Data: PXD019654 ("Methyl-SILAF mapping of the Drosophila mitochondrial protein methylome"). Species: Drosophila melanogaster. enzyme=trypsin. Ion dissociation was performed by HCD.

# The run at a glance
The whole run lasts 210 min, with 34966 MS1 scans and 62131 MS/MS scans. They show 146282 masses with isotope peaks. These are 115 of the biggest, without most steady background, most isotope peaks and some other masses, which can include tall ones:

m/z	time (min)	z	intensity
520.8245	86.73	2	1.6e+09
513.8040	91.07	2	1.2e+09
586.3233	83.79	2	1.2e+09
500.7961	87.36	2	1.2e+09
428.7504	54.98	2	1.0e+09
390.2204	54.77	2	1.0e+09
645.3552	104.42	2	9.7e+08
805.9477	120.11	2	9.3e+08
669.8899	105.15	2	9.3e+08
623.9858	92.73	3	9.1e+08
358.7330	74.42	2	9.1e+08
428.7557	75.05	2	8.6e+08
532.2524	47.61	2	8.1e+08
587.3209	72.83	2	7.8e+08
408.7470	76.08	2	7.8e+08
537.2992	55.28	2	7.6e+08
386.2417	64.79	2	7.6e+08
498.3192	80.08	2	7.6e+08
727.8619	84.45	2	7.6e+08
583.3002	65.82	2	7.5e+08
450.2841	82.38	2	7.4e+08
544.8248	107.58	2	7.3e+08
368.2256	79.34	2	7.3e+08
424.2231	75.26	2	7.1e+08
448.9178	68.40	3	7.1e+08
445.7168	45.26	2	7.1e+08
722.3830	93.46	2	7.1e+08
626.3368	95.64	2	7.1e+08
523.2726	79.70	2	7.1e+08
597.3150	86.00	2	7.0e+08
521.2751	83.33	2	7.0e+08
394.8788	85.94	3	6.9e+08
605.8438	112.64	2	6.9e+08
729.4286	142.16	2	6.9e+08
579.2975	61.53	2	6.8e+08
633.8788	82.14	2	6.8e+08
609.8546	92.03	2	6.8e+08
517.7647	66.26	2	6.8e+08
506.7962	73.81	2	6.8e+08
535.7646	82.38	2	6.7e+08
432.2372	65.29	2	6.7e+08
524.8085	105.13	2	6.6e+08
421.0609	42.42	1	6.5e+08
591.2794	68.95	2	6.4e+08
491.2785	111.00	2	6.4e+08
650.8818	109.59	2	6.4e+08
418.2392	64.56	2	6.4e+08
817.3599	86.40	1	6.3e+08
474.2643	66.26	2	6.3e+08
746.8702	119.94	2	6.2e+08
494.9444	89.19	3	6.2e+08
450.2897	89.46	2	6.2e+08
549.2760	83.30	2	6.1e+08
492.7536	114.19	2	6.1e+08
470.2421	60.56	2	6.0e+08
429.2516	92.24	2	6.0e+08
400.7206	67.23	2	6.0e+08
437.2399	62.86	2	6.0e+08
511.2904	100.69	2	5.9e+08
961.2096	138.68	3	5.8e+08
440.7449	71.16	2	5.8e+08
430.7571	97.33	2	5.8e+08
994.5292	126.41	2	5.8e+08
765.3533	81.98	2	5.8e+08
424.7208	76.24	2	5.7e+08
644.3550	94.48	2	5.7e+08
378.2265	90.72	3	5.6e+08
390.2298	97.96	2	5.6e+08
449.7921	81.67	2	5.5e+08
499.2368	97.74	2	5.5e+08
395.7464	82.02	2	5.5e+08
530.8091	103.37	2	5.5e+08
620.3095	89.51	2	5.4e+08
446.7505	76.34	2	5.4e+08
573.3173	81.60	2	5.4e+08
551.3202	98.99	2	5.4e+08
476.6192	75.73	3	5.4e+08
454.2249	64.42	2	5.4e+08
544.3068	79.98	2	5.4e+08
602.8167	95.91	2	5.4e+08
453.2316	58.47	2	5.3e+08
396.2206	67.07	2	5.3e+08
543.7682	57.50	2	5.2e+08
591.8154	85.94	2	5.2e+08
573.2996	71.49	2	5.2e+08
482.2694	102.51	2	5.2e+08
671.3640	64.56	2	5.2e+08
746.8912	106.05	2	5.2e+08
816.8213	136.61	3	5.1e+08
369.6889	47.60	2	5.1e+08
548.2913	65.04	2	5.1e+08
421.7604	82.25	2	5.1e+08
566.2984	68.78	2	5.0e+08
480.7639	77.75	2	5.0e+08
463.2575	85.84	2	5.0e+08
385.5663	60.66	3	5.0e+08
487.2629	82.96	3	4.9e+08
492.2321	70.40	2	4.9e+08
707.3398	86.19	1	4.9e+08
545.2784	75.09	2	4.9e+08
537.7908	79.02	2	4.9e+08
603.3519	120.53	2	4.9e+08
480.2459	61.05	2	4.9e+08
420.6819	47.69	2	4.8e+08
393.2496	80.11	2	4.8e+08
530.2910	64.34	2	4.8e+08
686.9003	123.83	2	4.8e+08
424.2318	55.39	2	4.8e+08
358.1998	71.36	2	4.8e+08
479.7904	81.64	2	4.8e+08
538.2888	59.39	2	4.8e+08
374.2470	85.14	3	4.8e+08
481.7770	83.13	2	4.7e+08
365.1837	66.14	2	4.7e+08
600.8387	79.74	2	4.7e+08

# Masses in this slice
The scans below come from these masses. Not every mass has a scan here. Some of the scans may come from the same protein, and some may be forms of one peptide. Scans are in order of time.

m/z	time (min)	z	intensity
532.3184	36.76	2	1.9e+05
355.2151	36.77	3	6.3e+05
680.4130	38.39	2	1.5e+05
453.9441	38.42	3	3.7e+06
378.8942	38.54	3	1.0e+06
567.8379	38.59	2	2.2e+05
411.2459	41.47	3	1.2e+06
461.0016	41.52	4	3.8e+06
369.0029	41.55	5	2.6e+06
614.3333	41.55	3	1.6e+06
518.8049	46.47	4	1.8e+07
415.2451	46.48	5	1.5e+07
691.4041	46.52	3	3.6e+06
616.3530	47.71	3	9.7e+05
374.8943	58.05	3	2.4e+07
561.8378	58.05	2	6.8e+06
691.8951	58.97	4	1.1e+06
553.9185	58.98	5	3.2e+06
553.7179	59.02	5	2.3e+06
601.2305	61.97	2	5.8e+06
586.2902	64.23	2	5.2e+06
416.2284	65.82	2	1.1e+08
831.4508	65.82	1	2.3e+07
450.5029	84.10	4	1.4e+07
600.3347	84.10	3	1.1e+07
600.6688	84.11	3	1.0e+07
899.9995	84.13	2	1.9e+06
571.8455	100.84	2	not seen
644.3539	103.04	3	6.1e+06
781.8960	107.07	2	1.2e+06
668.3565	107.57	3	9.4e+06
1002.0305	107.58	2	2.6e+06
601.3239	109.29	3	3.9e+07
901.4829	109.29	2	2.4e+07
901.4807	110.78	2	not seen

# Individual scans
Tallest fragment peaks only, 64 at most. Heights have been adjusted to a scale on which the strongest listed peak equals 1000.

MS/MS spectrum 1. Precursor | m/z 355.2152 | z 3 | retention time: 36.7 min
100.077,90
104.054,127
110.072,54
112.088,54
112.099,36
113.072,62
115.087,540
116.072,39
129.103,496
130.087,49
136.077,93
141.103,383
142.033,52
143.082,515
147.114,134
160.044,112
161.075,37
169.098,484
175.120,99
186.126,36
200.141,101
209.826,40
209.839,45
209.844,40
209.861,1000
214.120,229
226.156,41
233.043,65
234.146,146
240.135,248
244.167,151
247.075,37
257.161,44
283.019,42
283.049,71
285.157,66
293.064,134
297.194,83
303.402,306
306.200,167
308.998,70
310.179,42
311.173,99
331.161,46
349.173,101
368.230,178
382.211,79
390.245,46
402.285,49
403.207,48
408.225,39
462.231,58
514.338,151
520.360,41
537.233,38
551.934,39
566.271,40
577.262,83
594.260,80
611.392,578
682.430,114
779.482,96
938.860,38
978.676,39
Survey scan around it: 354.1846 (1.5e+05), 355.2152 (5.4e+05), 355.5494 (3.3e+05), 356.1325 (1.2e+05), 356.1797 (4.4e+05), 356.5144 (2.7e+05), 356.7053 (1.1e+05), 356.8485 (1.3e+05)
Fragment matches: 147.114 = y1; 244.167 = y2; 514.338 = y5; 611.392 = y6; 306.200 = y6^2; 682.430 = y7; 779.482 = y8; 390.245 = y8^2; 143.082 = b2; 214.120 = b3; 285.157 = b4; 382.211 = b5; 129.103 = y1-18; 130.087 = y1-17; 226.156 = y2-18; 115.087 = a2; 186.126 = a3; 257.161 = a4; 240.135 = int. AAP; 297.194 = int. AKP; 311.173 = int. AAAP; 368.230 = int. PAAK; 408.225 = int. PAPAA
Rank 1: AAAAPAPAAKPK [99%]

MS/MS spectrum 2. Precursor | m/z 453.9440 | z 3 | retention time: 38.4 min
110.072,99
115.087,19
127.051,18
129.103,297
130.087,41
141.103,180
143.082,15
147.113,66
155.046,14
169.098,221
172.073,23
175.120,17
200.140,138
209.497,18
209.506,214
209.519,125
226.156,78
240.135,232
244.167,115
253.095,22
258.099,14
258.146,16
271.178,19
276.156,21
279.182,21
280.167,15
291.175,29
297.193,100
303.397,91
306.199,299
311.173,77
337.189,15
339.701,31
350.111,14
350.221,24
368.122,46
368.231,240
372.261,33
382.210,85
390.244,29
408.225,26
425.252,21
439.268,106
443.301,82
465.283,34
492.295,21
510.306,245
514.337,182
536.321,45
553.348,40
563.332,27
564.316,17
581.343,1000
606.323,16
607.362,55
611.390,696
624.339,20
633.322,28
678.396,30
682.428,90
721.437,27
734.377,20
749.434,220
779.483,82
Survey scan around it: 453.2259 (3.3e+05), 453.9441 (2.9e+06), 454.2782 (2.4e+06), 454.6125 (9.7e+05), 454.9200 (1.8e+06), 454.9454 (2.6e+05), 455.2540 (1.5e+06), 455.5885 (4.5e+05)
Against scan 1, the neutral mass is about 296.19 Da heavier. Recurring here: that scan's y1, y2, y5, y6, y6^2, y7, y8 and y8^2. Shifted by that mass: that scan's b2 to 439.268 (b5 here), b3 to 510.306 (b6 here), b4 to 581.343 (b7 here), b5 to 678.396 (b8 here).
Fragment matches: 147.113 = y1; 244.167 = y2; 372.261 = y3; 443.301 = y4; 514.337 = y5; 611.390 = y6; 306.199 = y6^2; 682.428 = y7; 779.483 = y8; 390.244 = y8^2; 226.156 = b2; 297.193 = b3; 368.231 = b4; 439.268 = b5; 510.306 = b6; 581.343 = b7; 291.175 = b7^2; 678.396 = b8; 339.701 = b8^2; 749.434 = b9; 607.362 = b14^2; 129.103 = y1-18; 130.087 = y1-17; 279.182 = b3-18; 280.167 = b3-17; 350.221 = b4-18; 492.295 = b6-18; 563.332 = b7-18; 564.316 = b7-17; 553.348 = a7; 721.437 = a9; 115.087 = int. AA-28; 141.103 = int. PA-28; 143.082 = int. AA; 169.098 = int. PA; 200.140 = int. AK; 240.135 = int. PAA; 271.178 = int. AAK; 311.173 = int. PAAA; 337.189 = int. APAP; 382.210 = int. PAAAA; 408.225 = int. PAPAA; 465.283 = int. PAAKP; 536.321 = int. PAPAAK
Rank 1: KPAAAAAPAPAAKPK [99%]

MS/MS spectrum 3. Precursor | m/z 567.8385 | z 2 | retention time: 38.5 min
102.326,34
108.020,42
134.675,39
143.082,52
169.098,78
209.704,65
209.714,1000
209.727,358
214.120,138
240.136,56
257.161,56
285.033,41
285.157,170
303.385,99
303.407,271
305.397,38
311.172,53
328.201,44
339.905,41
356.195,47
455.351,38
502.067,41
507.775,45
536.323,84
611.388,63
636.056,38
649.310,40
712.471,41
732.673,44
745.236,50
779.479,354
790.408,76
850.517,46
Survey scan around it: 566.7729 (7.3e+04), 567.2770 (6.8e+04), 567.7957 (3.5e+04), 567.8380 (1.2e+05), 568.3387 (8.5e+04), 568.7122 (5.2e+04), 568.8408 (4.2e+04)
Relative to scan 1, the neutral mass is about 71.04 Da heavier. The peaks in common include that scan's b2, b3, b4, y6 and y8.
Fragment matches: 611.388 = y6; 779.479 = y8; 850.517 = y9; 143.082 = b2; 214.120 = b3; 285.157 = b4; 356.195 = b5; 257.161 = a4; 328.201 = a5; 240.136 = int. AAP; 311.172 = int. AAAP; 536.323 = int. PAPAAK
Rank 1: AAAAAPAPAAKPK [80%]; none of these [20%]

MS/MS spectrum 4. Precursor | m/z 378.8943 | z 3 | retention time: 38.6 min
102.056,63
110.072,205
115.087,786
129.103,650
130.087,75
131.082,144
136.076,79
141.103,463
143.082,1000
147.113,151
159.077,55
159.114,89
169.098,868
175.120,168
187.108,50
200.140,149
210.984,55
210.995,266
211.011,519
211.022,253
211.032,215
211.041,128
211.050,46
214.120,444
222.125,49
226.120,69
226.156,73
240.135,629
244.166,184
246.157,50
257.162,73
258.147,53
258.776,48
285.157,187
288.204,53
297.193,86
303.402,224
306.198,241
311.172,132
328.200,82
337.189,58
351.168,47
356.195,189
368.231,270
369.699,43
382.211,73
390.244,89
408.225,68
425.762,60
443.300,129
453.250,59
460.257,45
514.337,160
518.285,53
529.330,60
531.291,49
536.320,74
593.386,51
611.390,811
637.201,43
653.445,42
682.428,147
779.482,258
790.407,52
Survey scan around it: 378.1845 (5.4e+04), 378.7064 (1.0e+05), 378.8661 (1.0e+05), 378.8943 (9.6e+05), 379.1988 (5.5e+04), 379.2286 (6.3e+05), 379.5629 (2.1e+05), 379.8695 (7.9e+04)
Relative to scan 1, the neutral mass is about 71.04 Da heavier. Shared peaks include scan 1's y1, y2, y5, y6, y6^2, y7, y8 and y8^2. Moved by the same mass: that scan's b5 to 453.250 (b6 here).
Fragment matches: 147.113 = y1; 244.166 = y2; 443.300 = y4; 514.337 = y5; 611.390 = y6; 306.198 = y6^2; 682.428 = y7; 779.482 = y8; 390.244 = y8^2; 425.762 = y9^2; 143.082 = b2; 214.120 = b3; 285.157 = b4; 356.195 = b5; 453.250 = b6; 129.103 = y1-18; 130.087 = y1-17; 226.156 = y2-18; 115.087 = a2; 257.162 = a4; 328.200 = a5; 141.103 = int. AP-28; 169.098 = int. AP; 200.140 = int. AK; 240.135 = int. AAP; 297.193 = int. AKP; 311.172 = int. AAAP; 337.189 = int. APAP; 368.231 = int. PAAK; 408.225 = int. PAPAA; 536.320 = int. PAPAAK
Rank 1: AAAAAPAPAAKPK [99%]

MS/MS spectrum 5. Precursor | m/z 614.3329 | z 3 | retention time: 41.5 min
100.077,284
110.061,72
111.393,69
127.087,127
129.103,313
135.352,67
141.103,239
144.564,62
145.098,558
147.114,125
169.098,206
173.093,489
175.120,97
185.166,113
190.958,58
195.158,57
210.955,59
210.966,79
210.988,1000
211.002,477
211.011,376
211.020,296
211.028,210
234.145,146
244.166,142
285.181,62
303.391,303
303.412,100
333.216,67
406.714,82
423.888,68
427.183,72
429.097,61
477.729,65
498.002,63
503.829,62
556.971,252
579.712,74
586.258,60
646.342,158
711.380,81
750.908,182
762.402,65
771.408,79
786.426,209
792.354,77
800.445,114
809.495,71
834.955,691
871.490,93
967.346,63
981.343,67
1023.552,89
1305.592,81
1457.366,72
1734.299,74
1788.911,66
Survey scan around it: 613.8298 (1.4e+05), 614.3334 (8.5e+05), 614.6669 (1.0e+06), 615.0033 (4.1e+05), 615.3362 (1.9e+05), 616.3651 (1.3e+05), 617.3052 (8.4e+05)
Fragment matches: 147.114 = y1; 234.145 = y2; 333.216 = y3; 646.342 = y6; 750.908 = y13^2; 786.426 = y14^2; 834.955 = y15^2; 556.971 = y15^3; 173.093 = b2; 129.103 = y1-18; 145.098 = a2; 427.183 = int. PAEE; 711.380 = int. PAEEKR
Rank 1: ATPAEEKRPSKPSEVSK [90%]

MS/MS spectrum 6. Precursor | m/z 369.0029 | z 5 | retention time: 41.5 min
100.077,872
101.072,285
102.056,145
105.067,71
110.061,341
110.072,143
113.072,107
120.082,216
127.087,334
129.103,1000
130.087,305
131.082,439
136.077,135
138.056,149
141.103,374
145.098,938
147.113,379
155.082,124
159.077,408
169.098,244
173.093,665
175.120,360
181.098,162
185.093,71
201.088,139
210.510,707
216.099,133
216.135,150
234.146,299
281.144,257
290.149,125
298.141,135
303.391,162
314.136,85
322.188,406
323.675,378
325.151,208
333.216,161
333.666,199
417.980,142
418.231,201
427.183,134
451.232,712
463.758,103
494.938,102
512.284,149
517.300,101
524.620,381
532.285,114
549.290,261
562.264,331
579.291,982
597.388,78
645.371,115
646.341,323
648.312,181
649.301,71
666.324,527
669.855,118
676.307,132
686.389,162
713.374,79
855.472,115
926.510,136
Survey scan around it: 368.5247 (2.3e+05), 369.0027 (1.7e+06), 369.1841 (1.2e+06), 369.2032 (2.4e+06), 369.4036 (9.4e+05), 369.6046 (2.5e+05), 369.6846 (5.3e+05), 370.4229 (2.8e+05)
The same neutral mass as scan 5, at another charge and at about the same time. Recurring here: that scan's b2, y1, y2, y3 and y6.
Fragment matches: 147.113 = y1; 234.146 = y2; 333.216 = y3; 549.290 = y5; 646.341 = y6; 323.675 = y6^2; 686.389 = y12^2; 524.620 = y14^3; 173.093 = b2; 129.103 = y1-18; 130.087 = y1-17; 216.135 = y2-18; 155.082 = b2-18; 145.098 = a2; 298.141 = int. PAE; 314.136 = int. PSE; 427.183 = int. PAEE; 102.056 = imm(E)
Rank 1: ATPAEEKRPSKPSEVSK [99%]

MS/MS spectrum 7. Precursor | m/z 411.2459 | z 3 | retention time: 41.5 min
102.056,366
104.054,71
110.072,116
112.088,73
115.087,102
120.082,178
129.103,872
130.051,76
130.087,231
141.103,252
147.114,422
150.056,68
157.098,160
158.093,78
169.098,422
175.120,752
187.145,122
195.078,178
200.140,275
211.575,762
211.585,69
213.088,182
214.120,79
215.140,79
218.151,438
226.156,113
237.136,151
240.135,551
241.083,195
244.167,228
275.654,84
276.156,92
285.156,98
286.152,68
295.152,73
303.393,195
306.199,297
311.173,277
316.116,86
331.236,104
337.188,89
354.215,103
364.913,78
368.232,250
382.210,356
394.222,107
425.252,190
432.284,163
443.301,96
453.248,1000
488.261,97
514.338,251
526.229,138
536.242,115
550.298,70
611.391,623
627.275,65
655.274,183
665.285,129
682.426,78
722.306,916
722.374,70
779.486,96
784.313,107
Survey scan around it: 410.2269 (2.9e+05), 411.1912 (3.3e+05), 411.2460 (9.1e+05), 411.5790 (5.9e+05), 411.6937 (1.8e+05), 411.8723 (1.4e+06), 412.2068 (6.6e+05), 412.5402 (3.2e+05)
Relative to scan 4, the neutral mass is about 97.05 Da heavier. Recurring here: scan 4's y1, y2, y4, y5, y6, y6^2, y7 and y8. Moved by the same mass: that scan's b2 to 240.135 (b3 here), b3 to 311.173 (b4 here), b4 to 382.210 (b5 here), b5 to 453.248 (b6 here), b6 to 550.298 (b7 here).
Fragment matches: 147.114 = y1; 244.167 = y2; 443.301 = y4; 514.338 = y5; 611.391 = y6; 306.199 = y6^2; 682.426 = y7; 779.486 = y8; 169.098 = b2; 240.135 = b3; 311.173 = b4; 382.210 = b5; 453.248 = b6; 550.298 = b7; 129.103 = y1-18; 130.087 = y1-17; 226.156 = y2-18; 141.103 = a2; 354.215 = a5; 425.252 = a6; 214.120 = int. AAA; 285.156 = int. AAAA; 337.188 = int. APAP; 368.232 = int. PAAK
Rank 1: PAAAAAPAPAAKPK [99%]

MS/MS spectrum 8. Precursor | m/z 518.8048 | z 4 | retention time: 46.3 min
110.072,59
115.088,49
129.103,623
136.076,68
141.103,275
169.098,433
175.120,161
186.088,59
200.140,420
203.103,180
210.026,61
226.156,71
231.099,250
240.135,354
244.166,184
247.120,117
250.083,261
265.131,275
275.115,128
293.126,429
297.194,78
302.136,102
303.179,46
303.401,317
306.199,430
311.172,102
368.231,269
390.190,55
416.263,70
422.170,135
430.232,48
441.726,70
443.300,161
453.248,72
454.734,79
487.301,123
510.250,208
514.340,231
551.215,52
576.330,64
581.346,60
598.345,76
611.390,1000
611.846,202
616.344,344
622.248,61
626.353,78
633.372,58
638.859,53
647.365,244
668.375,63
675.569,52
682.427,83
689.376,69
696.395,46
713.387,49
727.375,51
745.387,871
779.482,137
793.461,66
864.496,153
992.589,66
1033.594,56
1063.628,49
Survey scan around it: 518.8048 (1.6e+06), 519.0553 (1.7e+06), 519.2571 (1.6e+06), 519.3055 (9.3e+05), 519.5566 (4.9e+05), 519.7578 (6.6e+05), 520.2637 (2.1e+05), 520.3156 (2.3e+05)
Against scan 2, the neutral mass is about 712.38 Da heavier. Shared peaks include scan 2's y2, y4, y5, y6, y6^2, y7 and y8. Shifted by that mass, divided by the ion's charge: that scan's b7^2 to 647.365 (b14^2 here).
Fragment matches: 244.166 = y2; 443.300 = y4; 514.340 = y5; 611.390 = y6; 306.199 = y6^2; 682.427 = y7; 779.482 = y8; 992.589 = y11; 1063.628 = y12; 231.099 = b2; 302.136 = b3; 430.232 = b4; 626.353 = b6; 713.387 = b7; 576.330 = b12^2; 611.846 = b13^2; 647.365 = b14^2; 129.103 = y1-18; 226.156 = y2-18; 203.103 = a2; 240.135 = int. PAA; 297.194 = int. AKP; 311.172 = int. PAAA; 368.231 = int. KPAA; 453.248 = int. PAAAAA
Rank 1: TEAKPVSKPAAAAAPAPAAKPK [99%]

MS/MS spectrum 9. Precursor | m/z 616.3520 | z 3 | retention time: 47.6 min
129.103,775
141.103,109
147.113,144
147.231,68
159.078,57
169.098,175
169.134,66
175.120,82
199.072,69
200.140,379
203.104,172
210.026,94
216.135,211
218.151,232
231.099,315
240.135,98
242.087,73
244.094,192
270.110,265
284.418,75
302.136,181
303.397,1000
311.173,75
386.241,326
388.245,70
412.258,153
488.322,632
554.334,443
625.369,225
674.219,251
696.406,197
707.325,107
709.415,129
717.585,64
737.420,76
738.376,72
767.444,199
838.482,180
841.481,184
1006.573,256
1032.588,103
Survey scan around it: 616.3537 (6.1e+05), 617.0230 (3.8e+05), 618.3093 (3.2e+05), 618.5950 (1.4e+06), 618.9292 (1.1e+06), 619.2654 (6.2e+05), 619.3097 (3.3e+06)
Relative to scan 8, the neutral mass is about 225.16 Da lighter. The peaks in common include scan 8's b2 and b3. Shifted by that mass: that scan's y4 to 218.151 (y2 here), y6 to 386.241 (y4 here), y8 to 554.334 (y6 here), y11 to 767.444 (y9 here), y12 to 838.482 (y10 here).
Fragment matches: 147.113 = y1; 218.151 = y2; 386.241 = y4; 554.334 = y6; 625.369 = y7; 696.406 = y8; 767.444 = y9; 838.482 = y10; 1006.573 = y12; 709.415 = y16^2; 231.099 = b2; 302.136 = b3; 841.481 = b8; 129.103 = y1-18; 200.140 = y2-18; 203.104 = a2; 240.135 = int. PAA; 311.173 = int. PAAA; 412.258 = int. KPVS
Rank 1: TEAKPVSKPAAAAAPAPAAK [99%]

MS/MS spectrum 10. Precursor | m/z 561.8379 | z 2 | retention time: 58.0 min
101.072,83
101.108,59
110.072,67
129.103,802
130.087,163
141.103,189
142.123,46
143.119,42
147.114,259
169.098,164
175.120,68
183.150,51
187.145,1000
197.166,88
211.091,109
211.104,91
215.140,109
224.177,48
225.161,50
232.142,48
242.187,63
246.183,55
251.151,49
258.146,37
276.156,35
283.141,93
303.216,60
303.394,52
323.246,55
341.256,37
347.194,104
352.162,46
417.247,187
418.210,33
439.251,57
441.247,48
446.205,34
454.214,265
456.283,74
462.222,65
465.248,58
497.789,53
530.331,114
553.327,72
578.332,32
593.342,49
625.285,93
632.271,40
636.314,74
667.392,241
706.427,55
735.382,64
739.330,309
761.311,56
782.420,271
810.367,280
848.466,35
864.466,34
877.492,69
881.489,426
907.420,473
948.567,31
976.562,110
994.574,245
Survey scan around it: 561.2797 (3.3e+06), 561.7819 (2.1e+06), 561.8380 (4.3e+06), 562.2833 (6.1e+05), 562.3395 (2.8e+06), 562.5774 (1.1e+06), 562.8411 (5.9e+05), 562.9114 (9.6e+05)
Fragment matches: 147.114 = y1; 246.183 = y2; 417.247 = y4; 530.331 = y5; 667.392 = y6; 782.420 = y7; 881.489 = y8; 441.247 = y8^2; 994.574 = y9; 497.789 = y9^2; 242.187 = b2; 341.256 = b3; 456.283 = b4; 593.342 = b5; 706.427 = b6; 877.492 = b8; 439.251 = b8^2; 976.562 = b9; 129.103 = y1-18; 130.087 = y1-17; 864.466 = y8-17; 224.177 = b2-18; 225.161 = b2-17; 323.246 = b3-18; 101.108 = a1; 948.567 = a9; 553.327 = p-17^2; 352.162 = int. VDH; 465.248 = int. LVDH; 110.072 = imm(H)
Rank 1: KLVDHIGNVK [99%]
Probable second peptide in the scan: TIPANYDAEK, 2+, precursor 561.28. Ions: 215.140 = b2; 276.156 = y2; 347.194 = y3; 462.222 = y4; 625.285 = y5; 739.330 = y6; 810.367 = y7; 907.420 = y8

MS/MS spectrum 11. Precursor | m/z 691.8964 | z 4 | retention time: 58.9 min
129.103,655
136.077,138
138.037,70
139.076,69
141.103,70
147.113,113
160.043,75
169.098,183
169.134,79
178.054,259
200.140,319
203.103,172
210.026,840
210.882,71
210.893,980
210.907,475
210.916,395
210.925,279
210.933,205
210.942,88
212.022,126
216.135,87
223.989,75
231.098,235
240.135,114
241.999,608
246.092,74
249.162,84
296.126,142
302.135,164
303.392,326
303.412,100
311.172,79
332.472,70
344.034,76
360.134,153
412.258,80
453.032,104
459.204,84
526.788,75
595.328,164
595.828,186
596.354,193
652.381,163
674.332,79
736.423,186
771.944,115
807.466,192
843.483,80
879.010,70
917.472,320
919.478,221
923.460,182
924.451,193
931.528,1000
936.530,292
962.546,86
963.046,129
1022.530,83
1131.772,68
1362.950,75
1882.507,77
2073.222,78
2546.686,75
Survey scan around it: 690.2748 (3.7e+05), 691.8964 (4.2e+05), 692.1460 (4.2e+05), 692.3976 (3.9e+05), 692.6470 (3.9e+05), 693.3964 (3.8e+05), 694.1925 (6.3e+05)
Against scan 8, the neutral mass is about 692.37 Da heavier. Shared peaks include scan 8's b2 and b3. Moved by the same mass, divided by the ion's charge: scan 8's y2 to 936.530 (y8 here), y6^2 to 652.381 (y12^2 here).
Fragment matches: 596.354 = y5; 936.530 = y8; 652.381 = y12^2; 736.423 = y14^2; 771.944 = y15^2; 807.466 = y16^2; 962.546 = y20^2; 231.098 = b2; 302.135 = b3; 203.103 = a2; 963.046 = y20^2 13C
Rank 1: TEAKPVSKPAAAAAPAPAAKPKDNPLPR [90%]

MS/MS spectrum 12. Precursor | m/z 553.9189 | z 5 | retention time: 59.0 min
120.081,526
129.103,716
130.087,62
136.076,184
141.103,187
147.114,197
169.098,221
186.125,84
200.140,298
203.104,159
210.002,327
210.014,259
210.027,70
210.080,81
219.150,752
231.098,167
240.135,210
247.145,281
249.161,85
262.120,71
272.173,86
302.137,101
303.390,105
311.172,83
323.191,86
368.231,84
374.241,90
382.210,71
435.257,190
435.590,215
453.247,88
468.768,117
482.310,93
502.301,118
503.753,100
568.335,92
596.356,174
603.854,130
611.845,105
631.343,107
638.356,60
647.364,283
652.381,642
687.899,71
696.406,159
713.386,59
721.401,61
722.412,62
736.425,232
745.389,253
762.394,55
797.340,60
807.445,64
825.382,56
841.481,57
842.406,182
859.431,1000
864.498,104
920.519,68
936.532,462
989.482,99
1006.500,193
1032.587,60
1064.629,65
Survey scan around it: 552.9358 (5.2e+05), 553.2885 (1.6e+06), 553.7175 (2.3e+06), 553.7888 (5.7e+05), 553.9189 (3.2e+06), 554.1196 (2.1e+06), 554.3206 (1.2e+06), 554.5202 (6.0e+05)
Fragment matches: 272.173 = y2; 482.310 = y4; 596.356 = y5; 936.532 = y8; 468.768 = y8^2; 1064.629 = y9; 568.335 = y10^2; 603.854 = y11^2; 652.381 = y12^2; 435.257 = y12^3; 687.899 = y13^2; 736.425 = y14^2; 231.098 = b2; 302.137 = b3; 713.386 = b7; 841.481 = b8; 611.845 = b13^2; 647.364 = b14^2; 368.231 = y3-17; 920.519 = b9-18; 638.356 = b14-18^2; 203.104 = a2; 240.135 = int. PAA; 311.172 = int. PAAA; 382.210 = int. PAAAA; 453.247 = int. PAAAAA; 435.590 = y12^3 13C
Rank 1: TEAKPVSKPAAAAAPAPAAKPKDNPLPR selected as M+1 [99%]

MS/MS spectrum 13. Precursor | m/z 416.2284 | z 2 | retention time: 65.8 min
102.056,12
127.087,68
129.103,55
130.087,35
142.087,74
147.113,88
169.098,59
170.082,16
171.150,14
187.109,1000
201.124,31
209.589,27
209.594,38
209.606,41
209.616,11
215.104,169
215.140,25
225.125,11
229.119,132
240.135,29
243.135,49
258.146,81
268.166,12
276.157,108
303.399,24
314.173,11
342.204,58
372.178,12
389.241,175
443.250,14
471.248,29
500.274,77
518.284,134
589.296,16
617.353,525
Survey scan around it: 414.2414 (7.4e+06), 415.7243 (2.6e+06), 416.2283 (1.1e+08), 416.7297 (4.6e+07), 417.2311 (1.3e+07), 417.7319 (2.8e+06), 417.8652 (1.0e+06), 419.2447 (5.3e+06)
Fragment matches: 147.113 = y1; 276.157 = y2; 389.241 = y3; 518.284 = y4; 617.353 = y5; 215.104 = b2; 314.173 = b3; 129.103 = y1-18; 130.087 = y1-17; 258.146 = y2-18; 500.274 = y4-18; 187.109 = a2; 201.124 = int. VE-28; 215.140 = int. EL-28; 225.125 = int. EL-18; 229.119 = int. VE; 243.135 = int. EL; 342.204 = int. VEL; 372.178 = int. ELE; 471.248 = int. VELE; 102.056 = imm(E)
Rank 1: DVVELEK [99%]

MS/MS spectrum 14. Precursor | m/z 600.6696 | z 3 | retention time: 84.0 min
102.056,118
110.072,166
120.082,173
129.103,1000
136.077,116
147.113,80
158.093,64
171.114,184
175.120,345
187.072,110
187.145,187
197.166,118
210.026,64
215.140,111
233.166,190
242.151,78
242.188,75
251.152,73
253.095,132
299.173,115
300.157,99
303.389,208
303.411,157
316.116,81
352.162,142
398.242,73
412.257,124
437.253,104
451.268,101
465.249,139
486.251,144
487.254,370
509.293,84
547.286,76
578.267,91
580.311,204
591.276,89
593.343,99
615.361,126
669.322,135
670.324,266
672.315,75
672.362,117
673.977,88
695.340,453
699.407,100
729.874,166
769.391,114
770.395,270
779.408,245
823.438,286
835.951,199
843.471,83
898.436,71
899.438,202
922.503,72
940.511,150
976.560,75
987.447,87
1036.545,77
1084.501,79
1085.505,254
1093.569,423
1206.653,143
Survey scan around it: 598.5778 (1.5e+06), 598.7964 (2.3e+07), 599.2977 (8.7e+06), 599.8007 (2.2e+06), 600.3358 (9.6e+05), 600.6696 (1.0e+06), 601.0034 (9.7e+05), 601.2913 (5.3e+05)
Fragment matches: 175.120 = y1; 451.268 = y3; 580.311 = y4; 695.340 = y5; 823.438 = y6; 922.503 = y7; 1036.545 = y8; 1093.569 = y9; 547.286 = y9^2; 1206.653 = y10; 672.362 = y11^2; 729.874 = y12^2; 779.408 = y13^2; 835.951 = y14^2; 242.188 = b2; 593.343 = b5; 976.560 = b9; 158.093 = y1-17; 770.395 = y13-18^2; 352.162 = int. VDH; 465.249 = int. LVDH; 102.056 = imm(E); 110.072 = imm(H); 136.077 = imm(Y)
Rank 1: KLVDHIGNVKDELYR selected as M+1 [99%]

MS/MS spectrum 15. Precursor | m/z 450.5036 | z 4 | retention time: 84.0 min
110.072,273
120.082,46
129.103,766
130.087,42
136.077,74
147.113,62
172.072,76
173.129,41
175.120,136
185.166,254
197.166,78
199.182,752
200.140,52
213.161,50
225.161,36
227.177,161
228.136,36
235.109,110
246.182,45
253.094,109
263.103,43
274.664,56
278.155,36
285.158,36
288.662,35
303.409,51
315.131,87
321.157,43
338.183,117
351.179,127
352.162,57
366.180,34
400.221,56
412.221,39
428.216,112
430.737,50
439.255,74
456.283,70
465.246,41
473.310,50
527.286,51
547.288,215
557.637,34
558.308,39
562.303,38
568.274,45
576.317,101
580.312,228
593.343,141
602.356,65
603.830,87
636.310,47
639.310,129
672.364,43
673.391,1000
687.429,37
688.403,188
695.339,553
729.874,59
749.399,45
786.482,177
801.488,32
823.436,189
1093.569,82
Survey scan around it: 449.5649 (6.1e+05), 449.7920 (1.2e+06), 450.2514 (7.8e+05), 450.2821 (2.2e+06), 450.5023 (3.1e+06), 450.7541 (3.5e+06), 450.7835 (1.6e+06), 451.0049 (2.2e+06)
Against scan 10, this peptide measures about 676.32 Da heavier. Recurring here: scan 10's b4, b5 and b8^2. Shifted by that mass: scan 10's y1 to 823.436 (y6 here), y4 to 1093.569 (y9 here).
Fragment matches: 175.120 = y1; 338.183 = y2; 580.312 = y4; 695.339 = y5; 823.436 = y6; 412.221 = y6^2; 1093.569 = y9; 547.288 = y9^2; 603.830 = y10^2; 672.364 = y11^2; 729.874 = y12^2; 557.637 = y14^3; 456.283 = b4; 593.343 = b5; 439.255 = b8^2; 321.157 = y2-17; 562.303 = y4-18; 225.161 = b2-17; 576.317 = b5-17; 288.662 = b5-17^2; 430.737 = b8-17^2; 285.158 = int. IGN; 352.162 = int. VDH; 366.180 = int. DHI; 465.246 = int. LVDH; 110.072 = imm(H); 136.077 = imm(Y)
Rank 1: KLVDHIGNVKDELYR [99%]

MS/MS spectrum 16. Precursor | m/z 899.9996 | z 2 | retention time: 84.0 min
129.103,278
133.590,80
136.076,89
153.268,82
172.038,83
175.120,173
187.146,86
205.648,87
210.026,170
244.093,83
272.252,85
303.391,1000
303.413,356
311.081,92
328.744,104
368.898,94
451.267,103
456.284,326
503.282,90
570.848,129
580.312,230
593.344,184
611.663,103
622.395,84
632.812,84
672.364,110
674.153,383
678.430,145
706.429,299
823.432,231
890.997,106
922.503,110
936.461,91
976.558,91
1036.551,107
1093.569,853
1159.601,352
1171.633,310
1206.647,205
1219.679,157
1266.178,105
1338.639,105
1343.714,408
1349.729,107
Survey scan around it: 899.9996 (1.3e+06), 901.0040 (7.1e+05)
Same neutral mass as scan 15, in a different charge state and at about the same time. The peaks in common include scan 15's b4, b5, y1, y4, y6, y9 and y11^2.
Fragment matches: 175.120 = y1; 451.267 = y3; 580.312 = y4; 823.432 = y6; 922.503 = y7; 1036.551 = y8; 1093.569 = y9; 1206.647 = y10; 1343.714 = y11; 672.364 = y11^2; 456.284 = b4; 593.344 = b5; 706.429 = b6; 976.558 = b9; 1219.679 = b11; 678.430 = a6; 890.997 = p-18^2; 136.076 = imm(Y)
Rank 1: KLVDHIGNVKDELYR [99%]

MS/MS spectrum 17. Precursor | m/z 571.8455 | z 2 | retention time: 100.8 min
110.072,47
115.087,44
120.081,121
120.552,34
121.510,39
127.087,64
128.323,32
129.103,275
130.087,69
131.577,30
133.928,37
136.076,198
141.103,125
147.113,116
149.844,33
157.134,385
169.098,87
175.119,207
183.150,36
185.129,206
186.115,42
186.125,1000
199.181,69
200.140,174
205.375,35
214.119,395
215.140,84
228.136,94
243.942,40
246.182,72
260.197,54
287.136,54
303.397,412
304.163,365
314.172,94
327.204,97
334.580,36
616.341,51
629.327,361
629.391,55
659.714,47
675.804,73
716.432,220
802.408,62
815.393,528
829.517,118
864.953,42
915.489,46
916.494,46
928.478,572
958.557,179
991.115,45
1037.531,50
Fragment matches: 147.113 = y1; 246.182 = y2; 716.432 = y7; 829.517 = y8; 958.557 = y9; 185.129 = b2; 314.172 = b3; 129.103 = y1-18; 130.087 = y1-17; 157.134 = a2
Rank 1: AIELSAQLAVK [99%]

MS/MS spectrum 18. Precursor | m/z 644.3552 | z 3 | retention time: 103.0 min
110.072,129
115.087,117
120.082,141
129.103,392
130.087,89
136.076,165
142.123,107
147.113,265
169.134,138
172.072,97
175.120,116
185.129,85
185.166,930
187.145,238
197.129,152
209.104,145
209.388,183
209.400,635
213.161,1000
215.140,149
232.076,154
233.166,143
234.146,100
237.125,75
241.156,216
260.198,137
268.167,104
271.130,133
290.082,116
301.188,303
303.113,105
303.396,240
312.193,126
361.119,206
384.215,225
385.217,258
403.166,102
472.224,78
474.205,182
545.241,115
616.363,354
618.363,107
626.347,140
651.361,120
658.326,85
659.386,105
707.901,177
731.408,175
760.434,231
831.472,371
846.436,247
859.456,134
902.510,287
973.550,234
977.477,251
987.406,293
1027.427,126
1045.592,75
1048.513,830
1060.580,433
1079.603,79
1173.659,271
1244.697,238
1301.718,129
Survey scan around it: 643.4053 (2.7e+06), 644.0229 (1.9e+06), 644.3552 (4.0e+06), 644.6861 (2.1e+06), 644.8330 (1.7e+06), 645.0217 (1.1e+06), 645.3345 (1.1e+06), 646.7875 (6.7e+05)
Fragment matches: 147.113 = y1; 659.386 = y6; 760.434 = y7; 831.472 = y8; 902.510 = y9; 973.550 = y10; 1060.580 = y11; 1173.659 = y12; 1244.697 = y13; 859.456 = y17^2; 213.161 = b2; 129.103 = y1-18; 130.087 = y1-17; 185.166 = a2; 361.119 = int. AC[Carbamidomethyl]E; 403.166 = int. C[Carbamidomethyl]EI; 474.205 = int. AC[Carbamidomethyl]EI
Rank 1: IVAC[Carbamidomethyl]EIALSAAATAQNAKK selected as M+1 [99%]

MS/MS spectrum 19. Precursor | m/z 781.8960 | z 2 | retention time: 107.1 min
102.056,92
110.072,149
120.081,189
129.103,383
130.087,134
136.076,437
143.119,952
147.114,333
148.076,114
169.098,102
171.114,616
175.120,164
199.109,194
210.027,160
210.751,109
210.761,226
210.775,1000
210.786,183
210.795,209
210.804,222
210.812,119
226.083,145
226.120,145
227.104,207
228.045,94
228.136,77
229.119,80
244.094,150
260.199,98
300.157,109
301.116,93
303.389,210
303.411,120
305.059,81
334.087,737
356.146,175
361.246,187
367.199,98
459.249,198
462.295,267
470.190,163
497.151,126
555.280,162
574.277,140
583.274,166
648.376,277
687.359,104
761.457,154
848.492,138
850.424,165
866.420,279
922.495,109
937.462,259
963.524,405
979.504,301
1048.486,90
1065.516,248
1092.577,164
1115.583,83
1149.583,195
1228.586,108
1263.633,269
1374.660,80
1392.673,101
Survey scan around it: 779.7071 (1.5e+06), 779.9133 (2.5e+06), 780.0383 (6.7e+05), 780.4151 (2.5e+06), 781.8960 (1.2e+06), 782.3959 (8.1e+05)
Fragment matches: 147.114 = y1; 260.199 = y2; 361.246 = y3; 462.295 = y4; 648.376 = y5; 761.457 = y6; 848.492 = y7; 963.524 = y8; 1149.583 = y10; 1263.633 = y11; 1392.673 = y12; 171.114 = b2; 300.157 = b3; 129.103 = y1-18; 130.087 = y1-17; 1374.660 = y12-18; 143.119 = a2; 301.116 = int. ENG; 102.056 = imm(E)
Rank 1: AVENGEN[Deamidated]SLWTTLK [99%]

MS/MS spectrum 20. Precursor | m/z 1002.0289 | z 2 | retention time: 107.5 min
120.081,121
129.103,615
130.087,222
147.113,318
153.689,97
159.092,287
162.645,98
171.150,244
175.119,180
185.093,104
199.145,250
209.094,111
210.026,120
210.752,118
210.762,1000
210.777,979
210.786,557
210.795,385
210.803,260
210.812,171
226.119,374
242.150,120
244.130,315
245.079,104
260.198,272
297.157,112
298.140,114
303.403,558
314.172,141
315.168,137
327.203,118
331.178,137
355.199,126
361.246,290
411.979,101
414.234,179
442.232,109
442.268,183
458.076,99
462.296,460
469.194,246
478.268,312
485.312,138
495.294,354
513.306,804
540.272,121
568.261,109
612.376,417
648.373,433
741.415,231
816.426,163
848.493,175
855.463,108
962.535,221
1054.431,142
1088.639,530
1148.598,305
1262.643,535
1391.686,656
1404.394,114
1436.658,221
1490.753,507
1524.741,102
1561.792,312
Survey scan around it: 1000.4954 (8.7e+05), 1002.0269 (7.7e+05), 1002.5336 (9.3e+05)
Compared with scan 19, the neutral mass is about 440.27 Da heavier. Recurring here: that scan's y1, y2, y3, y4, y5 and y7.
Fragment matches: 147.113 = y1; 260.198 = y2; 361.246 = y3; 462.296 = y4; 648.373 = y5; 848.493 = y7; 962.535 = y8; 1148.598 = y10; 1262.643 = y11; 1391.686 = y12; 1490.753 = y13; 1561.792 = y14; 199.145 = b2; 314.172 = b3; 442.268 = b4; 513.306 = b5; 612.376 = b6; 741.415 = b7; 855.463 = b8; 129.103 = y1-18; 130.087 = y1-17; 495.294 = b5-18; 1524.741 = b14-17; 171.150 = a2; 485.312 = a5; 244.130 = int. DK; 315.168 = int. DKA; 414.234 = int. VDKA; 159.092 = imm(W)
Rank 1: VVDKAVENGENSLWTTLK [99%]

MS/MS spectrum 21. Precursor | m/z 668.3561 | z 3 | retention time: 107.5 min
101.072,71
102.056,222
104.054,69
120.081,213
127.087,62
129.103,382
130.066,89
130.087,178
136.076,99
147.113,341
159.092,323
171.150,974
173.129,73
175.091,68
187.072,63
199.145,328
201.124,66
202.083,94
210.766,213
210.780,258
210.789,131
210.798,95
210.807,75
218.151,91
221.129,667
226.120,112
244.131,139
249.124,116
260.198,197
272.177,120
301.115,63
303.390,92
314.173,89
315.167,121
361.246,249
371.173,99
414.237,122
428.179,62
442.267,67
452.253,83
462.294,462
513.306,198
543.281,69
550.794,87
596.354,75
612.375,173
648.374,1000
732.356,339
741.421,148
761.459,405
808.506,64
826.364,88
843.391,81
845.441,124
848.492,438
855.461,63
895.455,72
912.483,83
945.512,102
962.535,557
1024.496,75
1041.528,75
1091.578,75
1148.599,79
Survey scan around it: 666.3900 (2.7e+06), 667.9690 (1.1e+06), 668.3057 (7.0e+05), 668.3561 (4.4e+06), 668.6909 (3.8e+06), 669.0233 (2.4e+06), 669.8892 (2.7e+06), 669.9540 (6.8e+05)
The same neutral mass as scan 20, in a different charge state and at about the same time. Recurring here: that scan's y1, y2, y3, y4, y5, y7, y8 and y10.
Fragment matches: 147.113 = y1; 260.198 = y2; 361.246 = y3; 462.294 = y4; 648.374 = y5; 761.459 = y6; 848.492 = y7; 962.535 = y8; 1091.578 = y9; 1148.599 = y10; 845.441 = y15^2; 199.145 = b2; 314.173 = b3; 442.267 = b4; 513.306 = b5; 612.375 = b6; 741.421 = b7; 855.461 = b8; 912.483 = b9; 1041.528 = b10; 129.103 = y1-18; 130.087 = y1-17; 945.512 = y8-17; 895.455 = b9-17; 1024.496 = b10-17; 171.150 = a2; 173.129 = int. SL-28; 187.072 = int. GE; 201.124 = int. SL; 202.083 = int. NS; 244.131 = int. DK; 301.115 = int. ENG; 315.167 = int. DKA; 414.237 = int. VDKA; 102.056 = imm(E); 159.092 = imm(W)
Rank 1: VVDKAVENGENSLWTTLK [99%]

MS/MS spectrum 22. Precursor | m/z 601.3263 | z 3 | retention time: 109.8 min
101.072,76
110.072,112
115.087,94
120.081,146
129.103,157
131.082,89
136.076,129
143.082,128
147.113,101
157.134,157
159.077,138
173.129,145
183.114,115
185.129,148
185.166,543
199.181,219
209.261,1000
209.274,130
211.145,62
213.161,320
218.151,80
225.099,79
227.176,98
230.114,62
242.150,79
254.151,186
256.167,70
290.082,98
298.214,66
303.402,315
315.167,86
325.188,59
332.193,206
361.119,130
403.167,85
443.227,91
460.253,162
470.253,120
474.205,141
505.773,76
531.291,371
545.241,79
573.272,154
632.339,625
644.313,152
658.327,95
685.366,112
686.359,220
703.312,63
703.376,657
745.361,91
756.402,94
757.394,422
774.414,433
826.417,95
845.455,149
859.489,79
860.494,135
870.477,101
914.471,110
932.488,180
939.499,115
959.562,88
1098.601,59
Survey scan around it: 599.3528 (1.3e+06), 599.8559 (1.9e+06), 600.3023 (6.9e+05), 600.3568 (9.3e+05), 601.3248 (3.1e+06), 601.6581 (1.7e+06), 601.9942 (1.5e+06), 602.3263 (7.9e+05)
Fragment matches: 147.113 = y1; 218.151 = y2; 332.193 = y3; 460.253 = y4; 531.291 = y5; 632.339 = y6; 703.376 = y7; 774.414 = y8; 845.455 = y9; 932.488 = y10; 213.161 = b2; 573.272 = b5; 686.359 = b6; 757.394 = b7; 870.477 = b8; 129.103 = y1-18; 315.167 = y3-17; 443.227 = y4-17; 685.366 = y7-18; 756.402 = y8-18; 914.471 = y10-18; 1098.601 = y12-18; 939.499 = b9-18; 185.166 = a2; 115.087 = int. AA-28; 131.082 = int. SA-28; 143.082 = int. AA; 157.134 = int. IA-28; 159.077 = int. SA; 185.129 = int. IA; 230.114 = int. SAA; 290.082 = int. C[Carbamidomethyl]E; 298.214 = int. IAL; 361.119 = int. AC[Carbamidomethyl]E; 403.167 = int. C[Carbamidomethyl]EI; 474.205 = int. AC[Carbamidomethyl]EI; 101.072 = imm(Q)
Rank 1: IVAC[Carbamidomethyl]EIALSAAATAQNAK [99%]

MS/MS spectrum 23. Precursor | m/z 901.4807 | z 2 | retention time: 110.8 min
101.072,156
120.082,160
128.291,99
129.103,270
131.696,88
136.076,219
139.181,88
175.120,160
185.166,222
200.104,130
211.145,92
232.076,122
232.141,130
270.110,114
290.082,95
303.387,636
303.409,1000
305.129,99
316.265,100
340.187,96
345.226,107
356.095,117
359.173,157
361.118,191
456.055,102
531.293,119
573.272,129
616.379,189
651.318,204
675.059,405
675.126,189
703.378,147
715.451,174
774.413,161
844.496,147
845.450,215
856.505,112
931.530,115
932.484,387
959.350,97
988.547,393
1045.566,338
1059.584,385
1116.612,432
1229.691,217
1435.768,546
Same neutral mass as scan 22, in a different charge state. The peaks in common include that scan's b5, y5, y7, y8, y9 and y10.
Fragment matches: 531.293 = y5; 703.378 = y7; 774.413 = y8; 845.450 = y9; 932.484 = y10; 1045.566 = y11; 1116.612 = y12; 1229.691 = y13; 573.272 = b5; 129.103 = y1-18; 185.166 = a2; 361.118 = int. AC[Carbamidomethyl]E; 101.072 = imm(Q)
Rank 1: IVAC[Carbamidomethyl]EIALSAAATAQNAK [90%]

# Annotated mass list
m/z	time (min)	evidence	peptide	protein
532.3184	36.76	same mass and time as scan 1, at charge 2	AAAAPAPAAKPK	Mitofilin
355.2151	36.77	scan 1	AAAAPAPAAKPK	Mitofilin
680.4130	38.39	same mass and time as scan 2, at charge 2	KPAAAAAPAPAAKPK	Mitofilin
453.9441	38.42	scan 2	KPAAAAAPAPAAKPK	Mitofilin
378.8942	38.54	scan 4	AAAAAPAPAAKPK	Mitofilin
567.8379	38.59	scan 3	AAAAAPAPAAKPK (uncertain)	Mitofilin, if the peptide is right
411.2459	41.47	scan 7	PAAAAAPAPAAKPK	Mitofilin
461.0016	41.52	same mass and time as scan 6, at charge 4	ATPAEEKRPSKPSEVSK	Mitofilin
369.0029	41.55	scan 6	ATPAEEKRPSKPSEVSK	Mitofilin
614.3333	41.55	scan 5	ATPAEEKRPSKPSEVSK	Mitofilin
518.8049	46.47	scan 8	TEAKPVSKPAAAAAPAPAAKPK	Mitofilin
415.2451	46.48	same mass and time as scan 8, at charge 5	TEAKPVSKPAAAAAPAPAAKPK	Mitofilin
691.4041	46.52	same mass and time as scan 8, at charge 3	TEAKPVSKPAAAAAPAPAAKPK	Mitofilin
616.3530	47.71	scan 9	TEAKPVSKPAAAAAPAPAAK	Mitofilin
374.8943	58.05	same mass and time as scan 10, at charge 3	KLVDHIGNVK	Mitofilin
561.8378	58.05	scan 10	KLVDHIGNVK	Mitofilin
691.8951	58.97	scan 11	TEAKPVSKPAAAAAPAPAAKPKDNPLPR	Mitofilin
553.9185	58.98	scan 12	TEAKPVSKPAAAAAPAPAAKPKDNPLPR selected as M+1	Mitofilin
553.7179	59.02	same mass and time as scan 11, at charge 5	TEAKPVSKPAAAAAPAPAAKPKDNPLPR	Mitofilin
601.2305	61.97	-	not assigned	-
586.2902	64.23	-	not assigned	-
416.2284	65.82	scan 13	DVVELEK	Mitofilin (or a close relative)
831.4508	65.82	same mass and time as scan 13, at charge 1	DVVELEK	Mitofilin (or a close relative)
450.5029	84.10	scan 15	KLVDHIGNVKDELYR	Mitofilin
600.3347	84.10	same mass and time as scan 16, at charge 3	KLVDHIGNVKDELYR	Mitofilin
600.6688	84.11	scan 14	KLVDHIGNVKDELYR selected as M+1	Mitofilin
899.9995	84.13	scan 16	KLVDHIGNVKDELYR	Mitofilin
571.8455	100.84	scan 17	AIELSAQLAVK	Mitofilin
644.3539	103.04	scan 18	IVAC[Carbamidomethyl]EIALSAAATAQNAKK selected as M+1	Mitofilin
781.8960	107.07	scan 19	AVENGEN[Deamidated]SLWTTLK	Mitofilin
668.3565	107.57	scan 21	VVDKAVENGENSLWTTLK	Mitofilin
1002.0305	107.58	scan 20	VVDKAVENGENSLWTTLK	Mitofilin
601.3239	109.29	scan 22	IVAC[Carbamidomethyl]EIALSAAATAQNAK	Mitofilin
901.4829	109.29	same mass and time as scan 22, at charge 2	IVAC[Carbamidomethyl]EIALSAAATAQNAK	Mitofilin
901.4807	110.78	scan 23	IVAC[Carbamidomethyl]EIALSAAATAQNAK	Mitofilin

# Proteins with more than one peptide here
- Scans 1, 2, 4, 5, 6, 7, 8, 9, 10, 11, 12, 13, 14, 15, 16, 17, 18, 19, 20, 21, 22 and 23: 16 peptides of MICOS complex subunit Mic60 (Mitofilin, P91928). These scans cover residues 177-239, 258-275, 299-317 and 327-341 of its 739 residues. 1 of the peptides could also come from a close relative. Scan 3 may belong here too.